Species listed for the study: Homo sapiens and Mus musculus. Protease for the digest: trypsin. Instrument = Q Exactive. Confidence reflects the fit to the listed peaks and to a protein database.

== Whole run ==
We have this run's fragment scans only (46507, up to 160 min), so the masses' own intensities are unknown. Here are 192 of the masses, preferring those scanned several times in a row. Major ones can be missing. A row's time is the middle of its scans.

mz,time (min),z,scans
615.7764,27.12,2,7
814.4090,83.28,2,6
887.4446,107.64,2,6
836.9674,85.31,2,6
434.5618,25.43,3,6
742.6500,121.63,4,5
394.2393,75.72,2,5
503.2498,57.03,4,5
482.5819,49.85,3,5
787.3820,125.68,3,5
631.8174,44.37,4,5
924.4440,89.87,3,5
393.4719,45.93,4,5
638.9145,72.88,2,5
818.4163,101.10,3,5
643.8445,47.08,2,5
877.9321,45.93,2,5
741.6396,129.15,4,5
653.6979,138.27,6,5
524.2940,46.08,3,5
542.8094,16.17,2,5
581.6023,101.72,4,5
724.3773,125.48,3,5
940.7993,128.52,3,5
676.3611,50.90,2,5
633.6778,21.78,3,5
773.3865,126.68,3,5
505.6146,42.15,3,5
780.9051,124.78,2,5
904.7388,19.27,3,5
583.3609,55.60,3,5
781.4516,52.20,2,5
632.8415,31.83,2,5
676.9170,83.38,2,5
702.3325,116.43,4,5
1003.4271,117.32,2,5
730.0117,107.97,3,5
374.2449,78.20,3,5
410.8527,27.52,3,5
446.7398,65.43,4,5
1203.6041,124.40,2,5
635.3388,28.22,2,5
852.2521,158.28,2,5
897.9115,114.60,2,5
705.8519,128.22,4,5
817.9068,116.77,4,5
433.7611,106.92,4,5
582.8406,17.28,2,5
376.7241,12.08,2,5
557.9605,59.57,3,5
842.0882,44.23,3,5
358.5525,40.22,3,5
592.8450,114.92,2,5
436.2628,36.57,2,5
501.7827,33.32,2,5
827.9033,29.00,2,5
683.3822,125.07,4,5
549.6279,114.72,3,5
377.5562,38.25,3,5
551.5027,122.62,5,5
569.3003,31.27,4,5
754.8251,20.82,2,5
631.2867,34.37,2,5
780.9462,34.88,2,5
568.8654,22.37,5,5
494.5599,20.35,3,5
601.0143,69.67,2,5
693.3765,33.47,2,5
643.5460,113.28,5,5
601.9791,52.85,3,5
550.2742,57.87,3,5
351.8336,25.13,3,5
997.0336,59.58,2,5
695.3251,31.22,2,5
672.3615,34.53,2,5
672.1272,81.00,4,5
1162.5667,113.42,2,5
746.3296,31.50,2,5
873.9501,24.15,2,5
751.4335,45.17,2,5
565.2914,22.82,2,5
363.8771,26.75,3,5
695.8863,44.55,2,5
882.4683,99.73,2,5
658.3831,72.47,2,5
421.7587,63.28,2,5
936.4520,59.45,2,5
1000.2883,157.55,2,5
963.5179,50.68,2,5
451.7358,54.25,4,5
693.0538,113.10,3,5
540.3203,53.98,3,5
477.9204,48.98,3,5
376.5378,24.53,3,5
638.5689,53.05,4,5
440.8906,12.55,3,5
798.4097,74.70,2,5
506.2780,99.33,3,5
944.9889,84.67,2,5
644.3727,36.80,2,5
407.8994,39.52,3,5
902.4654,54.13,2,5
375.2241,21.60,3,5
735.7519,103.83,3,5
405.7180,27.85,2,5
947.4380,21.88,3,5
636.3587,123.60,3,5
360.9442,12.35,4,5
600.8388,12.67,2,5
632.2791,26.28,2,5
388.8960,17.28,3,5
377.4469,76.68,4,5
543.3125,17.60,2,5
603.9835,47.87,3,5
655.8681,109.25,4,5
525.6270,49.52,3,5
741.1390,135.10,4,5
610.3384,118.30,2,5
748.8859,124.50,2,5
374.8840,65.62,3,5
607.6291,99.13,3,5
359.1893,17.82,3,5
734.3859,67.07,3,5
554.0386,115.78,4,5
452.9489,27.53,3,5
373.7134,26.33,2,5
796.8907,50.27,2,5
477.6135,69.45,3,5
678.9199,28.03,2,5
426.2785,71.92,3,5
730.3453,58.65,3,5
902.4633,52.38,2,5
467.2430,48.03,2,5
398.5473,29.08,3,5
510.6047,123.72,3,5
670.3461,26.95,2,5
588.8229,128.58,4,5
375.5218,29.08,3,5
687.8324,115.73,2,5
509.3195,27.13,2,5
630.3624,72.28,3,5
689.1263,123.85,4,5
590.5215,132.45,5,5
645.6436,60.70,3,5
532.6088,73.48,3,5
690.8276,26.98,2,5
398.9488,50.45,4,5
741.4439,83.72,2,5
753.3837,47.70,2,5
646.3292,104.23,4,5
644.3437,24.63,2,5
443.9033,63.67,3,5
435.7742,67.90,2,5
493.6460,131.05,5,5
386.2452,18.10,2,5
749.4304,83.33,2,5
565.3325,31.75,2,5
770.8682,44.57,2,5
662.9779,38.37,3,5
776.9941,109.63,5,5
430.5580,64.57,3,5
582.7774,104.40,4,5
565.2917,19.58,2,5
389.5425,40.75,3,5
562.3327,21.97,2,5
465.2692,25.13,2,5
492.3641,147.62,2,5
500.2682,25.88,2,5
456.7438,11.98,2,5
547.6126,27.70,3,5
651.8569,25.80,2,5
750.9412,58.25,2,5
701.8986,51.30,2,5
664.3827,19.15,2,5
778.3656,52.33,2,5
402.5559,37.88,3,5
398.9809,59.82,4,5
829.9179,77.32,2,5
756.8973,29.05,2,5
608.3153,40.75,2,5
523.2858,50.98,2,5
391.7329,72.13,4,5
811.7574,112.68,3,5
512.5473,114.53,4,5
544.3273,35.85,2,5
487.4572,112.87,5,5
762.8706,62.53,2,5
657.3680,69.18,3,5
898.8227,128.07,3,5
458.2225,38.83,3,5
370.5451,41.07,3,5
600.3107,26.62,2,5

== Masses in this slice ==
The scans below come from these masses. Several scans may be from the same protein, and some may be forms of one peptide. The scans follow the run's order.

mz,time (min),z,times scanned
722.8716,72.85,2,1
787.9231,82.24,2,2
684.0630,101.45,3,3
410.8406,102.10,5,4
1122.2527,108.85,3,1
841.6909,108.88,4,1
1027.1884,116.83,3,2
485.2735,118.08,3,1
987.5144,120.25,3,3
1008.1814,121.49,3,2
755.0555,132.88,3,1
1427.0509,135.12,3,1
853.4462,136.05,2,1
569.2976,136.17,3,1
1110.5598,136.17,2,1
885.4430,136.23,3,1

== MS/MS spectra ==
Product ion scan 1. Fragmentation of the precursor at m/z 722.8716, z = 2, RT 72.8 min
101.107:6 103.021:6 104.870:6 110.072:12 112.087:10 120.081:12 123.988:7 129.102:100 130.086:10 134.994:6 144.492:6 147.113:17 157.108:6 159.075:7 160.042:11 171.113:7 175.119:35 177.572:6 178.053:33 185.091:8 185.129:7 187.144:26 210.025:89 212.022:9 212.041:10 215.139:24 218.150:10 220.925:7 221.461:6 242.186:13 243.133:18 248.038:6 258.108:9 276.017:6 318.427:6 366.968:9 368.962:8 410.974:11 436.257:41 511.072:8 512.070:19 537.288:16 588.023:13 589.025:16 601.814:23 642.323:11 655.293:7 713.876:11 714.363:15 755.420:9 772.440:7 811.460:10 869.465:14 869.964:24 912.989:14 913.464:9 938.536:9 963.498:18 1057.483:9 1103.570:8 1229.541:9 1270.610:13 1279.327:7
Peak identities: no assignments
Match: unknown

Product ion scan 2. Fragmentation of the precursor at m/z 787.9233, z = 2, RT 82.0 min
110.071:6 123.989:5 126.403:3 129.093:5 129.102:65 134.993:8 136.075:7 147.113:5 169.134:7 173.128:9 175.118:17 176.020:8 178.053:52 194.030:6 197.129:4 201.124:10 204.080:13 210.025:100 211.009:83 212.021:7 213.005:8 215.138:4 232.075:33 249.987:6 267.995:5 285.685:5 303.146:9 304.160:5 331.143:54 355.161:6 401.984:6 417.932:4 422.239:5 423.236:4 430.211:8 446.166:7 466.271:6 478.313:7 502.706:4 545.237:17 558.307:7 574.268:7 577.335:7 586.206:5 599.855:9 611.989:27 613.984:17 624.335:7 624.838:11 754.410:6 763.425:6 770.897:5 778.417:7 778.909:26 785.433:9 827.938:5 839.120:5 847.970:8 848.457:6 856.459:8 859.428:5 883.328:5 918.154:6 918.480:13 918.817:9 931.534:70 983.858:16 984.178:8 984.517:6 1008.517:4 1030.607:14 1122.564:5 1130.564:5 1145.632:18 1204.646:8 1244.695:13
Peak identities: 129.10: y1-H2O, 147.11: y1, 204.08: a2, 232.08: b2, 303.15: a3, 331.14: b3, 430.21: b4, 466.27: y10++, 545.24: b5, 558.31: int PFGGAK, 778.91: parent-H2O++, 931.53: y10, 1030.61: y11, 1145.63: y12, 1244.70: y13
Match: C(cam)AVVDVPFGGAKAGVK
Estimated probability: 90%
Next best: -
From: Glutamate dehydrogenase 1, mitochondrial (GLUD1, P00367) (or a close relative)

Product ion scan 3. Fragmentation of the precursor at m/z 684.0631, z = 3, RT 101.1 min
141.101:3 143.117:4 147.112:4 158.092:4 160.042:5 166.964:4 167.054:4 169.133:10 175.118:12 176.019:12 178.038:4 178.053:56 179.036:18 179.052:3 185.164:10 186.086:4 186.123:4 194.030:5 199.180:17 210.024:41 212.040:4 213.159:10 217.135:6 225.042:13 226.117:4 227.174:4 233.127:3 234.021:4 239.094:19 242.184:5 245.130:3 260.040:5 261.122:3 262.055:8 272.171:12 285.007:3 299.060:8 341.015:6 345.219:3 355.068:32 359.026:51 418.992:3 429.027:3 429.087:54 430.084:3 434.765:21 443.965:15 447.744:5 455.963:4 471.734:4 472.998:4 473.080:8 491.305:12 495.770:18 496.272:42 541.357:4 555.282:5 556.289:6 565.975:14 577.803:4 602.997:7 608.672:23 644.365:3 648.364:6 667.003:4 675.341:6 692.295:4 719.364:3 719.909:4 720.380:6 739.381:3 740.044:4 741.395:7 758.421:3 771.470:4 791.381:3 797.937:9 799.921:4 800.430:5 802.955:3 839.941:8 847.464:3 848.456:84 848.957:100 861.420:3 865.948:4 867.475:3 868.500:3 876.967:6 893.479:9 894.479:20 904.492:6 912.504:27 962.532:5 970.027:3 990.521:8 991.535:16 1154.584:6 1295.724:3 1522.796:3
Peak identities: 158.09: y1-NH3, 169.13: b3-H2O++, 175.12: y1, 199.18: a2, 227.17: b2, 541.36: y4, 565.98: y14+++, 608.67: y15+++, 719.91: y12++, 758.42: y6-NH3, 799.92: y13++, 800.43: y13++ isotope, 839.94: y14-NH3++, 848.46: y14++, 848.96: y14++ isotope, 912.50: y15++, 962.53: b8
Match: IIKPC(cam)NHVLSLSFPIRR
Estimated probability: 90%
Next best: -
From: Glutamate dehydrogenase 1, mitochondrial (GLUD1, P00367) (or a close relative)

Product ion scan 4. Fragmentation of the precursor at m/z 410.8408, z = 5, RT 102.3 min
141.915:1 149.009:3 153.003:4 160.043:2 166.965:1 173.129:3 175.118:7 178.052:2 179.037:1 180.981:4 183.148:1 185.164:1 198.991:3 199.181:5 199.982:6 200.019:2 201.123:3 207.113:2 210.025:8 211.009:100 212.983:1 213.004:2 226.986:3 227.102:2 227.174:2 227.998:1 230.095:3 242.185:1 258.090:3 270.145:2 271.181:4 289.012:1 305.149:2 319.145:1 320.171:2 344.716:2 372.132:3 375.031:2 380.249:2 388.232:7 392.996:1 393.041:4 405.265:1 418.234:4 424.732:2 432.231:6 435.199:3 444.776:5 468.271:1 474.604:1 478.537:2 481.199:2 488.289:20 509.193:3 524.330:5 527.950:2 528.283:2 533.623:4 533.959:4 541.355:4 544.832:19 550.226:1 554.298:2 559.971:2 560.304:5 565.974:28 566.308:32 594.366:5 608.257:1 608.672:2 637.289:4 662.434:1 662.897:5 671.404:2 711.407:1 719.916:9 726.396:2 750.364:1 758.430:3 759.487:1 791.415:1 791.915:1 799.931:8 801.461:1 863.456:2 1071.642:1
Same neutral mass as scan 3, in a different charge state. Recurring here: that scan's b2, y1, y4, y12++, y13++, y14+++ and y15+++.
Peak identities: 175.12: y1, 199.18: a2, 227.17: b2, 271.18: y4++, 344.72: y5++, 372.13: int PC(cam)N, 388.23: y6++, 432.23: b7++, 444.78: y7++, 488.29: y8++, 509.19: int PC(cam)NH, 524.33: y4-NH3, 533.62: y13+++, 533.96: y13+++ isotope, 541.36: y4, 544.83: y9++, 565.97: y14+++, 566.31: y14+++ isotope, 594.37: y10++, 608.26: int PC(cam)NHV, 608.67: y15+++, 662.90: y11++, 671.40: y5-NH3, 711.41: y12-NH3++, 719.92: y12++, 726.40: b6, 758.43: y6-NH3, 791.42: y13-NH3++, 791.92: y13-NH3++ isotope, 799.93: y13++, 863.46: b7
Match: IIKPC(cam)NHVLSLSFPIRR
Estimated probability: 99%
Next best: -
From: Glutamate dehydrogenase 1, mitochondrial (GLUD1, P00367) (or a close relative)

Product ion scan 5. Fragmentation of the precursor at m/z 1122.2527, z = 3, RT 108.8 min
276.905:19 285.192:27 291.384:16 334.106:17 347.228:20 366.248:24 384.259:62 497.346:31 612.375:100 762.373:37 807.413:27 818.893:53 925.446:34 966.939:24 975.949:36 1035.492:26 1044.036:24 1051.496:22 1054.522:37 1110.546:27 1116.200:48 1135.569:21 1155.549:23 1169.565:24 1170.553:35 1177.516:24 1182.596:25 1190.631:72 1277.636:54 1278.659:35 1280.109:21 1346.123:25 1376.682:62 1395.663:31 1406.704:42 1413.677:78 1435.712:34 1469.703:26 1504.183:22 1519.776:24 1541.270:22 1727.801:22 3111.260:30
Peak identities: 285.19: b3, 347.23: y3, 366.25: b4-H2O, 384.26: b4, 497.35: b5, 612.38: b6, 1044.04: b20++, 1190.63: y11, 1277.64: y12, 1376.68: y26++, 1406.70: y13, 1519.78: y14
Match: VGKVIDPVTGKPC(cam)AGTTYLESPLSSETTQLSK picked at isotope +1
Estimated probability: 90%
Next best: -
From: Small ribosomal subunit protein uS17m (MRPS17, Q9Y2R5)

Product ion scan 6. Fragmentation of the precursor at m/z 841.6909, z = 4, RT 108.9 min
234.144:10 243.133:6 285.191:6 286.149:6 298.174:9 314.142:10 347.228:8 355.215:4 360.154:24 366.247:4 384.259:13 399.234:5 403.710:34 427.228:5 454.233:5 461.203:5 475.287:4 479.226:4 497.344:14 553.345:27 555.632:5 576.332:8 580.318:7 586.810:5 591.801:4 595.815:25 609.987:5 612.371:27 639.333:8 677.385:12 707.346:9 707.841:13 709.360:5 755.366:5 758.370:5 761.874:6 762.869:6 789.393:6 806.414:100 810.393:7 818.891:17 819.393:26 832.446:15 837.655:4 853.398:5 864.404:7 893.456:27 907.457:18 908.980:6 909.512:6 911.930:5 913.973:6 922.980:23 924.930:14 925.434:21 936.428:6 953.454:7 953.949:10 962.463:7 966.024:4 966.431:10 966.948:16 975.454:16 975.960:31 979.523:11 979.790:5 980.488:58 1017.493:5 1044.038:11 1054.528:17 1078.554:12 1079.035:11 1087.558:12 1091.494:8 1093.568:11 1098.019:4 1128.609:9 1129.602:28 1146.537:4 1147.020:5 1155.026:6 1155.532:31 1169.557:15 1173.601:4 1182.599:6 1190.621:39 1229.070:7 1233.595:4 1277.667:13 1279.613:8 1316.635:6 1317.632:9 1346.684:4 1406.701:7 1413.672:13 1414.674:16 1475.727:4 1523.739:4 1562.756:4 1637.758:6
Peak identities: 234.14: y2, 243.13: int LE, 285.19: b3, 298.17: b6-NH3++, 347.23: y3, 355.22: b7++, 366.25: b4-H2O, 384.26: b4, 403.71: y7++, 475.29: y4, 497.34: b5, 576.33: y5, 586.81: y11-H2O++, 595.82: y11++, 612.37: b6, 639.33: y12++, 677.39: y6, 789.39: y7-NH3, 806.41: y7, 832.45: b17-H2O++, 893.46: y8, 913.97: b18-H2O++, 922.98: b18++, 979.52: b19++, 980.49: y9, 1044.04: b20++, 1078.55: b21-H2O++, 1079.04: b21-NH3++, 1087.56: b21++, 1093.57: y10, 1173.60: y11-NH3, 1190.62: y11, 1277.67: y12, 1406.70: y13
Match: VGKVIDPVTGKPC(cam)AGTTYLESPLSSETTQLSK
Estimated probability: 99%
Next best: -
From: Small ribosomal subunit protein uS17m (MRPS17, Q9Y2R5)

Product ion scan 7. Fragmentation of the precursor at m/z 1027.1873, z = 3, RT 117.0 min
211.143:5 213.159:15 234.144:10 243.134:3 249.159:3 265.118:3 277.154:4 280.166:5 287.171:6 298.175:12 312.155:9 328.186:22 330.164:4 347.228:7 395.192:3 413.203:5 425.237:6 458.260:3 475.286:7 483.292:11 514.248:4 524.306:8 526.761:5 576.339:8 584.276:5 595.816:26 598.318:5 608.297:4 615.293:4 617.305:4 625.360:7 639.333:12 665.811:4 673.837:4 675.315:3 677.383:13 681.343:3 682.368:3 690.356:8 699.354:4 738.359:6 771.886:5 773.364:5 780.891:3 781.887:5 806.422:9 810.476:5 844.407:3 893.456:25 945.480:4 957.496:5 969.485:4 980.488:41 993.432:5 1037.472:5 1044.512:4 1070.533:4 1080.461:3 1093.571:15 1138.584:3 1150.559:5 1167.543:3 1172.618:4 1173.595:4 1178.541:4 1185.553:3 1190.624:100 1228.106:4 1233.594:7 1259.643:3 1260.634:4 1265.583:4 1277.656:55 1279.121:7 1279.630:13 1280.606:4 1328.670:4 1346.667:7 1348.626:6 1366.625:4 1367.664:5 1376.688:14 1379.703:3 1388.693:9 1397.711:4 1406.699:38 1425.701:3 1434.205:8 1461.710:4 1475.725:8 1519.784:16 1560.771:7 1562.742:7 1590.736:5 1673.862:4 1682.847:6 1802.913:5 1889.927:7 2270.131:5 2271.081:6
Relative to scan 6, the neutral mass is about 284.19 Da lighter. Shared peaks include scan 6's y8, y9, y10, y11, y11++, y12, y12++ and y13. Shifted by that mass, divided by the ion's charge: scan 6's b18++ to 780.89 (b15++ here), b21++ to 945.48 (b18++ here).
Peak identities: 211.14: int PL, 213.16: b2, 234.14: y2, 243.13: int LE, 249.16: int YL-CO, 265.12: int TY, 277.15: int YL, 280.17: int PVT-H2O, 287.17: int TGK, 298.18: int PVT, 312.16: int DPV, 328.19: b3, 330.16: int LES, 347.23: y3, 413.20: int DPVT, 425.24: b4, 458.26: y4-NH3, 475.29: y4, 483.29: int PVTGK, 514.25: int PLSSE, 524.31: b5, 576.34: y5, 595.82: y11++, 598.32: b12++, 615.29: int PLSSET, 625.36: b6, 639.33: y12++, 677.38: y6, 682.37: b7, 690.36: b14-H2O++, 699.35: b14++, 771.89: b15-H2O++, 780.89: b15++, 806.42: y7, 810.48: b8, 893.46: y8, 945.48: b18++, 980.49: y9, 1093.57: y10, 1138.58: b11, 1172.62: y11-H2O, 1173.60: y11-NH3, 1190.62: y11, 1228.11: y23++, 1259.64: y12-H2O, 1260.63: y12-NH3, 1277.66: y12, 1279.63: b13-NH3, 1367.66: y26-H2O++, 1376.69: y26++, 1379.70: b14-H2O, 1388.69: y13-H2O, 1397.71: b14, 1406.70: y13, 1425.70: y27-NH3++, 1434.21: y27++, 1519.78: y14, 1560.77: b15, 1673.86: b16, 1682.85: y15, 1802.91: b17, 1889.93: b18
Match: VIDPVTGKPC(cam)AGTTYLESPLSSETTQLSK
Estimated probability: 99%
Next best: -
From: Small ribosomal subunit protein uS17m (MRPS17, Q9Y2R5)

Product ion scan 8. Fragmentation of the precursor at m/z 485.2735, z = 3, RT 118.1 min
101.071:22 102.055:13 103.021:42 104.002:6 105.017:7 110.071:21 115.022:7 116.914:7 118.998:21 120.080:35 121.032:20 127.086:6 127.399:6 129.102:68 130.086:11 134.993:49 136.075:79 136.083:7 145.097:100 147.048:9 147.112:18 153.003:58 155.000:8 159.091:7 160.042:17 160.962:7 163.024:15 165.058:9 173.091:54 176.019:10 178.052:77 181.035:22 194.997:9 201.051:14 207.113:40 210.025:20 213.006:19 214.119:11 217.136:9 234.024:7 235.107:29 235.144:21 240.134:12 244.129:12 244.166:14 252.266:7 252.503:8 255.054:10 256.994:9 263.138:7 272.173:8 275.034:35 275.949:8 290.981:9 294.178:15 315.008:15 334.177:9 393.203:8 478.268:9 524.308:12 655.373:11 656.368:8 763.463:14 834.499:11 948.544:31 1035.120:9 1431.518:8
Peak identities: 102.06: E immonium, 120.08: F immonium, 129.10: y1-H2O, 130.09: y1-NH3, 136.08: Y immonium, 145.10: a2, 147.11: y1, 173.09: b2, 244.13: b3, 294.18: y2, 524.31: y9++, 763.46: y6, 834.50: y7, 948.54: y8
Match: TAAYVNAIEKVFK
Estimated probability: 99%
Next best: -
From: Glutamate dehydrogenase 1, mitochondrial (GLUD1, P00367) (or a close relative)

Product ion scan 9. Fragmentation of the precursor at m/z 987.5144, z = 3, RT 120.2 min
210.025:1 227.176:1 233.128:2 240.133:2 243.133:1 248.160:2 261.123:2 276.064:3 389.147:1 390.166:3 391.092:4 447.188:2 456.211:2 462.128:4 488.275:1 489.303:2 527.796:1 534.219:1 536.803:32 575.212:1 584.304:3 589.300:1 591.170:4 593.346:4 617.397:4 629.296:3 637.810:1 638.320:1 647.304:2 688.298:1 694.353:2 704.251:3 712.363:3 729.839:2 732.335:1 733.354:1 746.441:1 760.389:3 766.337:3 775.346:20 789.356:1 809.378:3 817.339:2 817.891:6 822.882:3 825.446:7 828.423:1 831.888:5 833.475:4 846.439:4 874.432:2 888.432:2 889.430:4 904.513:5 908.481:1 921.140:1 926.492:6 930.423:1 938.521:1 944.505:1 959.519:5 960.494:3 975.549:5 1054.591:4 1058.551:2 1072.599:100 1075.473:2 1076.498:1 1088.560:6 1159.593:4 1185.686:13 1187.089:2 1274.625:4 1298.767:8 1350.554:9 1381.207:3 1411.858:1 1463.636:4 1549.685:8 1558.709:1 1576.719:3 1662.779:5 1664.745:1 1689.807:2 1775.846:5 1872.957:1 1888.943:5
Peak identities: 227.18: int IL, 233.13: int PY-CO, 240.13: int PAA, 243.13: int LE, 248.16: y2, 261.12: int PY, 276.06: int DC(cam), 389.15: int C(cam)DI, 390.17: int PYE, 391.09: int DC(cam)D, 447.19: int PYEG, 456.21: int PAASE, 462.13: int ADC(cam)D, 488.28: y9++, 489.30: y4, 527.80: y10-H2O++, 534.22: int PYEGS, 536.80: y10++, 584.30: int PAASEK, 589.30: b5, 593.35: y11++, 617.40: y5, 629.30: b6-NH3, 637.81: b12++, 647.30: int PYEGSI, 733.35: b7, 746.44: y6, 766.34: b14-H2O++, 775.35: b14++, 822.88: b15-H2O++, 828.42: b8-H2O, 831.89: b15++, 833.48: y7, 846.44: b8, 888.43: b16++, 904.51: y8, 921.14: y25+++, 959.52: b9, 975.55: y9, 1054.59: y10-H2O, 1072.60: y10, 1088.56: b10, 1159.59: b11, 1185.69: y11, 1274.63: b12, 1298.77: y12, 1381.21: y25++, 1411.86: y13, 1549.69: b14, 1662.78: b15, 1775.85: b16, 1872.96: y17, 1888.94: b17
Match: AKPYEGSILEADC(cam)DILIPAASEKQLTK
Estimated probability: 99%
Next best: -
From: Glutamate dehydrogenase 1, mitochondrial (GLUD1, P00367)

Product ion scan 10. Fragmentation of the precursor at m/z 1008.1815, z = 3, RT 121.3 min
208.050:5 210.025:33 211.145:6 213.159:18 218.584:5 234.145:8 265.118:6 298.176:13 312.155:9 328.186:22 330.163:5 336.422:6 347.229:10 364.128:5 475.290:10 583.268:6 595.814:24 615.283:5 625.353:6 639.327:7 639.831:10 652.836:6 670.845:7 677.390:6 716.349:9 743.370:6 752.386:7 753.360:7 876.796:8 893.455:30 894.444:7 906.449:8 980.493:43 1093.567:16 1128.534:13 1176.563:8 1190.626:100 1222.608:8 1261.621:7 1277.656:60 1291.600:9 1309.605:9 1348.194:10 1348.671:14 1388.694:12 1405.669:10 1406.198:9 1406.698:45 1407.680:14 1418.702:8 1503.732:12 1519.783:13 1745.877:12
Compared with scan 7, this peptide measures about 57.02 Da lighter. Shared peaks include scan 7's y9, y10, y11, y11++, y12, y12++, y13 and y14. Shifted by that mass, divided by the ion's charge: that scan's b14++ to 670.85, b15 to 1503.73, b15++ to 752.39, b17 to 1745.88, y26++ to 1348.19.
Peak identities: 211.15: int PL, 213.16: b2, 234.15: y2, 265.12: int TY, 298.18: int PVT, 312.16: int DPV, 328.19: b3, 330.16: int LES, 347.23: y3, 475.29: y4, 595.81: y11++, 625.35: b6, 639.33: y12++, 639.83: y12++ isotope, 670.85: b14++, 677.39: y6, 743.37: b15-H2O++, 752.39: b15++, 893.46: y8, 980.49: y9, 1093.57: y10, 1190.63: y11, 1222.61: b13-NH3, 1277.66: y12, 1348.19: y26++, 1388.69: y13-H2O, 1405.67: y27++, 1406.70: y13, 1503.73: b15, 1519.78: y14, 1745.88: b17
Match: VIDPVTGKPCAGTTYLESPLSSETTQLSK
Estimated probability: 99%
Next best: -
From: Small ribosomal subunit protein uS17m (MRPS17, Q9Y2R5)

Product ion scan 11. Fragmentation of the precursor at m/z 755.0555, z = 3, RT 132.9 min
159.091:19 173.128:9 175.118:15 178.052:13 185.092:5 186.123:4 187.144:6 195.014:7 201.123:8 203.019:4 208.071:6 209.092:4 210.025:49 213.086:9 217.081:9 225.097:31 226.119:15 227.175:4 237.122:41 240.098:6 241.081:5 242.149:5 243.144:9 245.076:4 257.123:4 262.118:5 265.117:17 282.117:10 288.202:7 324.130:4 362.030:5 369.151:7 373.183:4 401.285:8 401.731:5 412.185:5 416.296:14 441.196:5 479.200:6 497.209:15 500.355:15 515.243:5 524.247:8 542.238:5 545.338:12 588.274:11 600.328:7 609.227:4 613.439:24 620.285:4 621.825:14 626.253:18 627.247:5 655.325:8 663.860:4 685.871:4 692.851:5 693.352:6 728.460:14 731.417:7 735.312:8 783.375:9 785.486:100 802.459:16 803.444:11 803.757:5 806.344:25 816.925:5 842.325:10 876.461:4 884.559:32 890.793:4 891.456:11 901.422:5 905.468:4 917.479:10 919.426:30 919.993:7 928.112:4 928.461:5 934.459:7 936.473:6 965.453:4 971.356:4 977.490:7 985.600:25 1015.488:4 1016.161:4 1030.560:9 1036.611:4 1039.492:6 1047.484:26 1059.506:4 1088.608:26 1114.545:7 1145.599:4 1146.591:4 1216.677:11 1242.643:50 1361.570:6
Peak identities: 173.13: int TV-CO, 175.12: y1, 201.12: int TV, 227.18: int LL, 237.12: a2, 242.15: int LQ, 257.12: int QQ, 265.12: b2, 288.20: y2, 324.13: int AHD, 401.29: y3, 412.19: b3, 500.36: y4, 515.24: b9-H2O++, 524.25: b9++, 588.27: b10++, 600.33: y11-NH3++, 613.44: y5, 620.29: b5, 663.86: y12-H2O++, 728.46: y6, 735.31: b6, 785.49: y7, 806.34: b7, 884.56: y8, 901.42: b8-H2O, 917.48: y17-H2O++, 919.43: b8, 985.60: y9, 1047.48: b9, 1088.61: y10, 1216.68: y11
Match: TYFAHDALQQCTVGDIVLLR
Estimated probability: 99%
Next best: -
From: Small ribosomal subunit protein uS17m (MRPS17, Q9Y2R5)

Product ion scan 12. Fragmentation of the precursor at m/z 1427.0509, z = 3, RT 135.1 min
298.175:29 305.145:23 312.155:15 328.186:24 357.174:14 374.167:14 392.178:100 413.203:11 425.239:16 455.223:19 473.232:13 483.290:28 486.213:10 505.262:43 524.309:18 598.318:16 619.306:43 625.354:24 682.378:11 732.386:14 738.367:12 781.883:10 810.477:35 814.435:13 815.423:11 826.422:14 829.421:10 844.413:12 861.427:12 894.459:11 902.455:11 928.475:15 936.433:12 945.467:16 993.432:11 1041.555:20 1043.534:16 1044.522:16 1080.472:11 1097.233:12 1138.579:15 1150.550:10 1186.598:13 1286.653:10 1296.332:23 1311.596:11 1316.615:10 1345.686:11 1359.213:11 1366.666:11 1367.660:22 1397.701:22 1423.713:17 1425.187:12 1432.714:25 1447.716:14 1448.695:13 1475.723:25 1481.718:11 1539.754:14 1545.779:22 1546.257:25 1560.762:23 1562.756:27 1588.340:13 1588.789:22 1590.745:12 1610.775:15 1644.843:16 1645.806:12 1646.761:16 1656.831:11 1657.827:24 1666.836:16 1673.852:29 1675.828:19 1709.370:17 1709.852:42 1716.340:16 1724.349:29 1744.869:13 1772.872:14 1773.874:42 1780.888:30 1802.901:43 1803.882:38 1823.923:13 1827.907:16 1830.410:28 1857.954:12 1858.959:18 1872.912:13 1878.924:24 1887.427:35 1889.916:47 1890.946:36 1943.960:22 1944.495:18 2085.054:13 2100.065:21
Peak identities: 298.18: int PVT, 305.15: y3, 312.16: int DPV, 328.19: b3, 357.17: int NLE, 374.17: y4-H2O, 392.18: y4, 413.20: int DPVT, 425.24: b4, 483.29: int PVTGK, 505.26: y5, 524.31: b5, 598.32: b12++, 619.31: y6, 625.35: b6, 682.38: b7, 732.39: y7, 810.48: b8, 844.41: y8-NH3, 861.43: y8, 945.47: b18++, 1138.58: b11, 1186.60: y22-NH3++, 1345.69: y12, 1397.70: b14, 1423.71: b27++, 1432.71: y13, 1560.76: b15, 1644.84: b31++, 1656.83: b16-NH3, 1657.83: b16-NH3 isotope, 1673.85: b16, 1709.37: b32++, 1773.87: b33++, 1802.90: b17, 1830.41: b34++, 1857.95: y17-H2O, 1858.96: y17-NH3, 1872.91: b18-NH3, 1878.92: b35-NH3++, 1887.43: b35++, 1889.92: b18, 1943.96: b36++, 2100.07: b20
Match: VIDPVTGKPC(cam)AGTTYLESPLSSETTQLSKNLEELNISSAQ picked at isotope +1
Estimated probability: 99%
Next best: -
From: Small ribosomal subunit protein uS17m (MRPS17, Q9Y2R5)

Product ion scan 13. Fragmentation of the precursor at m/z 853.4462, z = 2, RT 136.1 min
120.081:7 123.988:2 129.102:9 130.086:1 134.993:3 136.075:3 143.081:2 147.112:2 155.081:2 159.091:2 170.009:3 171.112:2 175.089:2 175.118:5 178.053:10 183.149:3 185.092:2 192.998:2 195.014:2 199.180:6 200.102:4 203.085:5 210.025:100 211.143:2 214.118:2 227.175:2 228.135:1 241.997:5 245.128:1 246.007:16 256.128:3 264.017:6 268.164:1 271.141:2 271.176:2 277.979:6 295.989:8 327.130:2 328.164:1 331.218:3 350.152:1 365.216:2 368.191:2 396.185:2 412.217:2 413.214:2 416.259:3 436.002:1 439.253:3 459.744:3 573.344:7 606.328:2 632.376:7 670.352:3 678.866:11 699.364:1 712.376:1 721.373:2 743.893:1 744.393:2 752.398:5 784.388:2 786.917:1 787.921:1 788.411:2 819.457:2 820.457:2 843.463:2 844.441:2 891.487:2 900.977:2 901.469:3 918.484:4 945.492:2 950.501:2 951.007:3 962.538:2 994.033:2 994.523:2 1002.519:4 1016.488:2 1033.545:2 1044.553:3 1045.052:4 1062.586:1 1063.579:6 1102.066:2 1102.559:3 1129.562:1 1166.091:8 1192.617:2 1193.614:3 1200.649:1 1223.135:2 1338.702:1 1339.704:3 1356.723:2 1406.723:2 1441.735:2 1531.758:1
Peak identities: 120.08: F immonium, 175.09: a2, 175.12: y1, 203.09: b2, 331.22: y2, 350.15: b3, 459.74: y7++, 573.34: y4, 678.87: y11++, 743.89: y12-NH3++, 744.39: y12-NH3++ isotope, 752.40: y12++, 787.92: y13++, 918.48: y7, 1016.49: y8-NH3, 1129.56: y9-NH3, 1338.70: y11-H2O, 1339.70: y11-NH3, 1356.72: y11, 1531.76: b13
Match: MAFPLLDMVDLERR
Estimated probability: 99%
Next best: -
From: Haloacid dehalogenase-like hydrolase domain-containing 5 (HDHD5, Q9BXW7)
Apparently also in the isolation window: AAGVNVEPFWPGLFAK/2 at m/z 851.95, with 143.08: b2, 147.11: y1, 200.10: b3, 365.22: y3, 413.21: b5, 632.38: y6

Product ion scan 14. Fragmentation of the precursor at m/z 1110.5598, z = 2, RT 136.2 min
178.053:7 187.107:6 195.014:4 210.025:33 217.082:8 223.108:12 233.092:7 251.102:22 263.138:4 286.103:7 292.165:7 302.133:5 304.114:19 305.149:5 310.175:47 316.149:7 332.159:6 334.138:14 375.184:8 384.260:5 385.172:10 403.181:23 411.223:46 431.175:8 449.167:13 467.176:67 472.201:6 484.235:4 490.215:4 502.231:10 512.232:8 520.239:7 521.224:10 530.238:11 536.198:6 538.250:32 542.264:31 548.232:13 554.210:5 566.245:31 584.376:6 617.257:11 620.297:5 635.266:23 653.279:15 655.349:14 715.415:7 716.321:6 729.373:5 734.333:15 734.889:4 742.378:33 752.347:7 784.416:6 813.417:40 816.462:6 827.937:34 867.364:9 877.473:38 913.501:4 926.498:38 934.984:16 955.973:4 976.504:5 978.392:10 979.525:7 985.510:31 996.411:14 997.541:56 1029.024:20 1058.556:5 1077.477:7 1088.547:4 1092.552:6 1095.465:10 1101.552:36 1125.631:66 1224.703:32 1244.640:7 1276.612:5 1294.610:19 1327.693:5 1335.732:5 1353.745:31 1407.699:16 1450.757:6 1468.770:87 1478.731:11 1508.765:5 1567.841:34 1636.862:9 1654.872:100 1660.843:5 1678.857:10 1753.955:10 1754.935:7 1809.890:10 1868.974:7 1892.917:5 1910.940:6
Peak identities: 187.11: int VS, 217.08: int TD, 223.11: a2, 233.09: b2-H2O, 251.10: b2, 286.10: int STD-H2O, 292.17: y2-H2O, 302.13: int DVS, 304.11: int STD, 310.18: y2, 316.15: int TDV, 334.14: b3-H2O, 384.26: int KALA, 403.18: int STDV, 411.22: y3, 431.18: int SVDE, 449.17: b4-H2O, 467.18: b4, 538.25: a5, 542.26: y4, 548.23: b5-H2O, 566.25: b5, 635.27: b6-H2O, 653.28: b6, 655.35: y5, 734.33: b7-H2O, 734.89: y13++, 742.38: y6, 752.35: b7, 784.42: y14++, 813.42: y7, 827.94: y15++, 867.36: b8, 877.47: y16++, 926.50: y8, 934.98: y17++, 955.97: b18++, 976.50: y18-H2O++, 979.53: y9-H2O, 985.51: y18++, 996.41: b9, 997.54: y9, 1029.02: y19++, 1077.48: b10-H2O, 1101.55: parent-H2O++, 1125.63: y10, 1224.70: y11, 1276.61: b12-H2O, 1294.61: b12, 1335.73: y12-H2O, 1353.75: y12, 1407.70: b13, 1450.76: y13-H2O, 1468.77: y13, 1478.73: b14, 1567.84: y14, 1636.86: y15-H2O, 1654.87: y15, 1660.84: b16-H2O, 1678.86: b16, 1753.96: y16, 1809.89: b17, 1868.97: y17, 1892.92: b18-H2O, 1910.94: b18
Match: YSTDVSVDEVKALASLMTYK
Estimated probability: 99%
Next best: -
From: Glutamate dehydrogenase 1, mitochondrial (GLUD1, P00367) (or a close relative)

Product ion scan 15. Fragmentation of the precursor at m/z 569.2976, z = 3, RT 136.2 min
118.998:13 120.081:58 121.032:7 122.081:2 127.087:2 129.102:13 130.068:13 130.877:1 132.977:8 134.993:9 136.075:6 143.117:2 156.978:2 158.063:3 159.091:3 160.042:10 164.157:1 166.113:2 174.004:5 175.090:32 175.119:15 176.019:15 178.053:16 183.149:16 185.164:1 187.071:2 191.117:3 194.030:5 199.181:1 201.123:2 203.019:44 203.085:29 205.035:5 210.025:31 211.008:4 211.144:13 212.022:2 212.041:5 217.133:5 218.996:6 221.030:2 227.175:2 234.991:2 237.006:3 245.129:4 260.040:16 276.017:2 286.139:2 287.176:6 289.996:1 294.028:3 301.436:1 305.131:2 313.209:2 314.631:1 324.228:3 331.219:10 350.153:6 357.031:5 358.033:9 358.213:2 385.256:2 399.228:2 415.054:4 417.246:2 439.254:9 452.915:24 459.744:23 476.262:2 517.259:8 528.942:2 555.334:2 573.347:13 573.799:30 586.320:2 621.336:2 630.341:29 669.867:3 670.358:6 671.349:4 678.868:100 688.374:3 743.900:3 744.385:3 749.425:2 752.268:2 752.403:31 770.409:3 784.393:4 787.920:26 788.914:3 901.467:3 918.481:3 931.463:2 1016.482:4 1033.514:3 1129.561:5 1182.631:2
The same neutral mass as scan 13, in a different charge state and at about the same time. The peaks in common include scan 13's y1, y2, y4, y7, y7++, y11++, y12++ and y13++.
Peak identities: 120.08: F immonium, 166.11: y2++, 175.09: a2, 175.12: y1, 183.15: int PL-CO, 199.18: int LL-CO, 203.09: b2, 211.14: int PL, 217.13: int FP-CO, 227.18: int LL, 245.13: int FP, 287.18: y4++, 313.21: y2-H2O, 324.23: int PLL, 331.22: y2, 350.15: b3, 358.21: int FPL, 439.25: int PLLD, 452.92: y11+++, 459.74: y7++, 517.26: y8++, 555.33: y4-H2O, 573.35: y4, 573.80: y9++, 621.34: y10-H2O++, 630.34: y10++, 669.87: y11-H2O++, 670.36: y5-H2O, 671.35: y5-NH3, 678.87: y11++, 688.37: y5, 752.40: y12++, 770.41: y6-NH3, 787.92: y13++, 918.48: y7, 1016.48: y8-NH3, 1033.51: y8, 1129.56: y9-NH3
Match: MAFPLLDMVDLERR
Estimated probability: 99%
Next best: -
From: Haloacid dehalogenase-like hydrolase domain-containing 5 (HDHD5, Q9BXW7)

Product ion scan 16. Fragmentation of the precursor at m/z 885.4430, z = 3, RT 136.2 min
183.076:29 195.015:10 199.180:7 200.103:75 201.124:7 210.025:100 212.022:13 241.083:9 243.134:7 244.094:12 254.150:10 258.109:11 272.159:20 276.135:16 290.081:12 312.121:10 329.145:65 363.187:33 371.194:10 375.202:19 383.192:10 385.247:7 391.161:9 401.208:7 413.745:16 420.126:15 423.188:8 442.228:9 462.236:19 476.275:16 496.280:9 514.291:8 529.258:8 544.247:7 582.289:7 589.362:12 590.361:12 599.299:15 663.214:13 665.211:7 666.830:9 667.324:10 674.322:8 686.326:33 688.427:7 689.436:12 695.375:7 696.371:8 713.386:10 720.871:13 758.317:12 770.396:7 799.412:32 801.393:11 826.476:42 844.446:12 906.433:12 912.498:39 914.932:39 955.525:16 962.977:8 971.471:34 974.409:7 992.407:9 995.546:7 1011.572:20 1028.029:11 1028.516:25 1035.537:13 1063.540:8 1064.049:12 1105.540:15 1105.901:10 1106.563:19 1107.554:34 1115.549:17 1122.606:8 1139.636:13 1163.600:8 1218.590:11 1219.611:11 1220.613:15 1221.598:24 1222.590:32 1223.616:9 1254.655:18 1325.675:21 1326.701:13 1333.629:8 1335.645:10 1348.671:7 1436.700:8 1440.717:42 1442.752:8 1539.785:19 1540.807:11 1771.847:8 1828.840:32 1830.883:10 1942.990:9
Peak identities: 183.08: b2-NH3, 200.10: b2, 201.12: int LS, 243.13: int EL, 244.09: int DQ, 254.15: int LSA-H2O, 258.11: int QE, 272.16: int LSA, 290.08: int GCE, 312.12: b3-NH3, 329.15: b3, 371.19: int QEL, 375.20: y3, 385.25: int LSAL, 442.23: b4, 462.24: y4, 529.26: b5, 582.29: b6-H2O, 599.30: y5, 686.33: y6, 695.38: b7-H2O, 713.39: b7, 720.87: y13++, 770.40: y14++, 799.41: y7, 826.48: b8, 906.43: y17-NH3++, 912.50: y8, 914.93: y17++, 962.98: y18-NH3++, 971.47: y18++, 1011.57: y9, 1028.03: y19++, 1063.54: y20++, 1064.05: y20++ isotope, 1115.55: b11, 1122.61: y10-NH3, 1139.64: y10, 1163.60: y22++, 1219.61: y23-NH3++, 1254.66: y11, 1325.68: y12, 1440.72: y13, 1539.79: y14, 1771.85: y16, 1828.84: y17
Match: AQELSALLGCEVDADQVILSHSPMK
Estimated probability: 99%
Next best: -
From: Haloacid dehalogenase-like hydrolase domain-containing 5 (HDHD5, Q9BXW7)

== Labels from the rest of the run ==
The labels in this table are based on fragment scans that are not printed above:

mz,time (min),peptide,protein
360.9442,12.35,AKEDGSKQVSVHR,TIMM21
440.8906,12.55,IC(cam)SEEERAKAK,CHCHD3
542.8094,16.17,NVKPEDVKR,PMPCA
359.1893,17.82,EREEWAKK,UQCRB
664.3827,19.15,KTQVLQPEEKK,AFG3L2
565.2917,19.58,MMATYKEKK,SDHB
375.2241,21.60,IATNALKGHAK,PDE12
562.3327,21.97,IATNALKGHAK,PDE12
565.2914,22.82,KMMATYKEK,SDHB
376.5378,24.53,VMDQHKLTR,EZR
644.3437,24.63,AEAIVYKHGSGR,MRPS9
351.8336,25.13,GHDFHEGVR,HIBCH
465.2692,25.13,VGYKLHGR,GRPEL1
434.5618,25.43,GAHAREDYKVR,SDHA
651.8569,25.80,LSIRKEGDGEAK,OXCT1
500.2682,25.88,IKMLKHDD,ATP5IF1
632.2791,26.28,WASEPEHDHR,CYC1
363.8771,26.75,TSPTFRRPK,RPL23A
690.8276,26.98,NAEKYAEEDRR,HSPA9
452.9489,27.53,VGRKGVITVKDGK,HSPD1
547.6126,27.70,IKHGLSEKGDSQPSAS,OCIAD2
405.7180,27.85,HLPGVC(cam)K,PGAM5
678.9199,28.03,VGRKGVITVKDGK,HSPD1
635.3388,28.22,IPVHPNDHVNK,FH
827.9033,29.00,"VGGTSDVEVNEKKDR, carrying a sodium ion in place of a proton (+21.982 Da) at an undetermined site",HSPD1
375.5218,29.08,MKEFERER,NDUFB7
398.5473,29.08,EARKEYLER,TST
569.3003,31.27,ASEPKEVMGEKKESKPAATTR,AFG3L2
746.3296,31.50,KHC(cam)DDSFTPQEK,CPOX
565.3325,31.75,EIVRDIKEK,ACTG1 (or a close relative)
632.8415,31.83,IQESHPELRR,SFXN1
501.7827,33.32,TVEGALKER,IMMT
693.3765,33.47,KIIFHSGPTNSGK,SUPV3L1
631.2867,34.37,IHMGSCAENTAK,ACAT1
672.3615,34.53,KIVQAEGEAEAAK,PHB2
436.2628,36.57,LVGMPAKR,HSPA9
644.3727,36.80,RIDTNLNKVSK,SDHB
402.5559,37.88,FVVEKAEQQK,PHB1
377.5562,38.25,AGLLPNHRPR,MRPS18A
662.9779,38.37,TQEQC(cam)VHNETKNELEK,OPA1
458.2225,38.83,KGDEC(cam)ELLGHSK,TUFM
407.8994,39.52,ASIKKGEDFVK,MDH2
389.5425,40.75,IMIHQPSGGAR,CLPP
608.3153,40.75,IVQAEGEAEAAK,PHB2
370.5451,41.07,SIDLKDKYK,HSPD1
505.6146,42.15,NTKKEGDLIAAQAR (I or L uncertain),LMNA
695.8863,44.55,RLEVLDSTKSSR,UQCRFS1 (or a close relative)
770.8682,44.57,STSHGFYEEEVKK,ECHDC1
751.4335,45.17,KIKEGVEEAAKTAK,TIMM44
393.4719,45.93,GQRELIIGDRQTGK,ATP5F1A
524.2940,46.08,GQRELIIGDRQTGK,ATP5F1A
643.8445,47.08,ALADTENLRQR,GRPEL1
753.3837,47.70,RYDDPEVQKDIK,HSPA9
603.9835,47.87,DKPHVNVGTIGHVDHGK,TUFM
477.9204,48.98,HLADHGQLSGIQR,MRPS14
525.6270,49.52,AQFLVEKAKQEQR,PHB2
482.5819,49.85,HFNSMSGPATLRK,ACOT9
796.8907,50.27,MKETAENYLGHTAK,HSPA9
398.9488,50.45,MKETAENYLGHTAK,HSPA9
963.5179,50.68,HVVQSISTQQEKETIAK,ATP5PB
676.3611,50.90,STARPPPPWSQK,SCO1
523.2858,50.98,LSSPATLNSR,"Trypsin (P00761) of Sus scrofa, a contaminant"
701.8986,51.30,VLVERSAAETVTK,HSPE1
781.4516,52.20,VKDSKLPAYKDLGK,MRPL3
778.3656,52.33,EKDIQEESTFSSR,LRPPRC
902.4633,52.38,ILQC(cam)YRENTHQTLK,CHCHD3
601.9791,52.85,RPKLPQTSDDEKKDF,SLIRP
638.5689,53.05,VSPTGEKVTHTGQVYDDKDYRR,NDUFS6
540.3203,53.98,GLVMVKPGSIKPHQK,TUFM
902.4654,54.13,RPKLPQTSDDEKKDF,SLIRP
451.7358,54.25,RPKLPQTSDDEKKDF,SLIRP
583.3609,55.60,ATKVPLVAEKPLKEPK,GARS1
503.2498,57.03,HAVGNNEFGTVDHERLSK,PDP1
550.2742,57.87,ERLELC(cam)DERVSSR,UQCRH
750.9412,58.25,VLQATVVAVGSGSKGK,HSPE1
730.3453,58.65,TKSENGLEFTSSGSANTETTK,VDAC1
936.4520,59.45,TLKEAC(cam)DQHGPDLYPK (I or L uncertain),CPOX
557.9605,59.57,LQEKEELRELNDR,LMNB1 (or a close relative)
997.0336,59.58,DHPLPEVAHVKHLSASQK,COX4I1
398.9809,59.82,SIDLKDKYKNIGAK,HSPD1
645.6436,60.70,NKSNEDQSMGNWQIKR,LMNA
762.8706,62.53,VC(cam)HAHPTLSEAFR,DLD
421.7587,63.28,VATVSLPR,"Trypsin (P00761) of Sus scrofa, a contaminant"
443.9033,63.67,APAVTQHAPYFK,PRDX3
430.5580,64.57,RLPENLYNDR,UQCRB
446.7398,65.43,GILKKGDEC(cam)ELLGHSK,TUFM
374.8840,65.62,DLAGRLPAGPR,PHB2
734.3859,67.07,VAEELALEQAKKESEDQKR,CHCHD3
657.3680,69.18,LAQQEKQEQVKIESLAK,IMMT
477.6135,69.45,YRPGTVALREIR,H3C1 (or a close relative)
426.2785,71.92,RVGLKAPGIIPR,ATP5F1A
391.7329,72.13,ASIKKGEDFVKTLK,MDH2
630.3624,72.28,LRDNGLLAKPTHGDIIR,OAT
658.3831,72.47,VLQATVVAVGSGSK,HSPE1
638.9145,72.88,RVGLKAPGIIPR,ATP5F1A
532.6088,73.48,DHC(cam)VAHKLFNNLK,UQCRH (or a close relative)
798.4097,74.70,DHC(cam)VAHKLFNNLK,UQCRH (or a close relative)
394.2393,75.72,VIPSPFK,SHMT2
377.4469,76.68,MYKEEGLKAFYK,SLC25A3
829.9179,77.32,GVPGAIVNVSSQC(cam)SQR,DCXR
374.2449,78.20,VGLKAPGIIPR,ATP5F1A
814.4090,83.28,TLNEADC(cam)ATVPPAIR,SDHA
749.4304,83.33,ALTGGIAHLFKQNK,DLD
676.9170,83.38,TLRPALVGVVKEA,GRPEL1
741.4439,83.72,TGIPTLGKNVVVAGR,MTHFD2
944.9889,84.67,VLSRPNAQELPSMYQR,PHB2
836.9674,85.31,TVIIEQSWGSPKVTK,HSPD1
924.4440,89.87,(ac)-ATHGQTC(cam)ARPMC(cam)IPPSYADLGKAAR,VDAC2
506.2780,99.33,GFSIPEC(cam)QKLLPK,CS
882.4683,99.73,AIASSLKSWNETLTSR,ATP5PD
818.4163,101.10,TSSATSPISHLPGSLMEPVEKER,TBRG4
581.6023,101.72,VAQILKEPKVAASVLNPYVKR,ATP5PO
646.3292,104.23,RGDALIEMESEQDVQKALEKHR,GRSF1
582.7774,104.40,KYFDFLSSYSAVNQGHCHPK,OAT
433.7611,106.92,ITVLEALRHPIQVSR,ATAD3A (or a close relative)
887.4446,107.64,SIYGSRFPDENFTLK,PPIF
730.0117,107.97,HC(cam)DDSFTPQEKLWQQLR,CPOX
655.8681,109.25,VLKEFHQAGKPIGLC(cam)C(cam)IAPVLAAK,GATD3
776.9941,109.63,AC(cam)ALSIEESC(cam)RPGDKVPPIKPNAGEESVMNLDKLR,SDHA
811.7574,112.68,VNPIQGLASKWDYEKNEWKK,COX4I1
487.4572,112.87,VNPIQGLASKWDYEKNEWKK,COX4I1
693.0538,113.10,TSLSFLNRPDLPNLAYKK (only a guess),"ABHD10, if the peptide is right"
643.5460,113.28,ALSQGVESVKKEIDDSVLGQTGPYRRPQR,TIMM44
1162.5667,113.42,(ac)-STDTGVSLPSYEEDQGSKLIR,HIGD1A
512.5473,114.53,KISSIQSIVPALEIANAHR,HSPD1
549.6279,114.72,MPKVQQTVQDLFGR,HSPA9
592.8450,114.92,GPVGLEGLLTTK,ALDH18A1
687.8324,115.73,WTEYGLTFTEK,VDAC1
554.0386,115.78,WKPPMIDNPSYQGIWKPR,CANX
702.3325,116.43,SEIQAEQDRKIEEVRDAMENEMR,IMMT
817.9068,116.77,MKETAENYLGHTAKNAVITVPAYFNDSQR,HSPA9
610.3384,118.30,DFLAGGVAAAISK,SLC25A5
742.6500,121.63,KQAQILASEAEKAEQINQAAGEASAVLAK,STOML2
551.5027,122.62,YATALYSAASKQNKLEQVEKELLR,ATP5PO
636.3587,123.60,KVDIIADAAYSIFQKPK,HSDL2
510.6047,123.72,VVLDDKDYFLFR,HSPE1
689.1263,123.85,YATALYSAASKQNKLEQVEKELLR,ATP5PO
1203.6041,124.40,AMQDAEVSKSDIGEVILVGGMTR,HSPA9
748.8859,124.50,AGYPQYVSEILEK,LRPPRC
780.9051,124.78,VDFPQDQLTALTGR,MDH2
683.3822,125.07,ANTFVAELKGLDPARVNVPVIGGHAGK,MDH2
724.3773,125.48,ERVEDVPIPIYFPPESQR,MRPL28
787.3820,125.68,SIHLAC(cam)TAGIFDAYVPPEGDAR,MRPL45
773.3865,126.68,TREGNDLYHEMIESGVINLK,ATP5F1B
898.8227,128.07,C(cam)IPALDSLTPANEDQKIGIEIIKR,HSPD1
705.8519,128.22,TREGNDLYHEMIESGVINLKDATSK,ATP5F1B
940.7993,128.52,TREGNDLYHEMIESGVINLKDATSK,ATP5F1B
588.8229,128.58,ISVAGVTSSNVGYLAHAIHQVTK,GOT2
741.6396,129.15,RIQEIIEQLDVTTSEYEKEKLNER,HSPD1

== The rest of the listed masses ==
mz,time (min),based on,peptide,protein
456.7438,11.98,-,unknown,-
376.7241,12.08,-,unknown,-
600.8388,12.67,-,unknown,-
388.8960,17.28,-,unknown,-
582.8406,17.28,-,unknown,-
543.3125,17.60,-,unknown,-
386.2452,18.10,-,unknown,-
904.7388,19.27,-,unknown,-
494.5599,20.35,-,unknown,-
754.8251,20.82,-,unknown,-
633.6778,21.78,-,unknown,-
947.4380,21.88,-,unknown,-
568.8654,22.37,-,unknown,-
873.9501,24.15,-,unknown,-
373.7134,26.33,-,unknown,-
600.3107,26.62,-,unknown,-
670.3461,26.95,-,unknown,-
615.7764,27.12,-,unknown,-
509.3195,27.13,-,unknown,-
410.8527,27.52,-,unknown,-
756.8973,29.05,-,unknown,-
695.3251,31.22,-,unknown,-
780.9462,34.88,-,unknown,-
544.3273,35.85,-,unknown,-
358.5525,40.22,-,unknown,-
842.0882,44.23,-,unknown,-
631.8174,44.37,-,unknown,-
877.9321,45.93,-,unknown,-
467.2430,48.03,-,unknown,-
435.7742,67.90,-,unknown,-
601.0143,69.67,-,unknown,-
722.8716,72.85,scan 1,unknown,-
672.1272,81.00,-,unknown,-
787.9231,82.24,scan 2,C(cam)AVVDVPFGGAKAGVK,GLUD1 (or a close relative)
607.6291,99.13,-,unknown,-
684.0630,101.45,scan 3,IIKPC(cam)NHVLSLSFPIRR,GLUD1 (or a close relative)
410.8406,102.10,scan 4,IIKPC(cam)NHVLSLSFPIRR,GLUD1 (or a close relative)
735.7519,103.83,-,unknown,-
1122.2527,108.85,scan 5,VGKVIDPVTGKPC(cam)AGTTYLESPLSSETTQLSK picked at isotope +1,MRPS17
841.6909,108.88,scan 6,VGKVIDPVTGKPC(cam)AGTTYLESPLSSETTQLSK,MRPS17
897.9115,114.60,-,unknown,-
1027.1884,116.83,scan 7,VIDPVTGKPC(cam)AGTTYLESPLSSETTQLSK,MRPS17
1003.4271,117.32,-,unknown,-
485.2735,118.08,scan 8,TAAYVNAIEKVFK,GLUD1 (or a close relative)
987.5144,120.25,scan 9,AKPYEGSILEADC(cam)DILIPAASEKQLTK,GLUD1
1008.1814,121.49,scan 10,VIDPVTGKPCAGTTYLESPLSSETTQLSK,MRPS17
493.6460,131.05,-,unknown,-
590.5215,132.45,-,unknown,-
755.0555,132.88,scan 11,TYFAHDALQQCTVGDIVLLR,MRPS17
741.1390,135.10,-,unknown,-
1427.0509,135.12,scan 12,VIDPVTGKPC(cam)AGTTYLESPLSSETTQLSKNLEELNISSAQ picked at isotope +1,MRPS17
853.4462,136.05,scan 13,MAFPLLDMVDLERR,HDHD5
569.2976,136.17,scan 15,MAFPLLDMVDLERR,HDHD5
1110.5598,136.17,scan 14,YSTDVSVDEVKALASLMTYK,GLUD1 (or a close relative)
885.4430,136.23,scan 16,AQELSALLGCEVDADQVILSHSPMK,HDHD5
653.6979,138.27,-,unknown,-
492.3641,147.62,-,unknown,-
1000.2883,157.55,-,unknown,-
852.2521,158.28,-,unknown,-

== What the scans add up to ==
- Scans 2, 3, 4, 8, 9 and 14: 5 peptides of Glutamate dehydrogenase 1, mitochondrial (GLUD1, P00367). These scans cover residues 108-124, 152-187, 364-390 and 536-548 of its 558 residues. 4 of the peptides could also come from a close relative.
- Scans 5, 6, 7, 10, 11 and 12: 4 peptides of Small ribosomal subunit protein uS17m (MRPS17, Q9Y2R5). These scans cover residues 48-67 and 88-130 of its 130 residues.
- Scans 13, 15 and 16: 2 peptides of Haloacid dehalogenase-like hydrolase domain-containing 5 (HDHD5, Q9BXW7). These scans cover residues 100-124 and 162-175 of its 423 residues.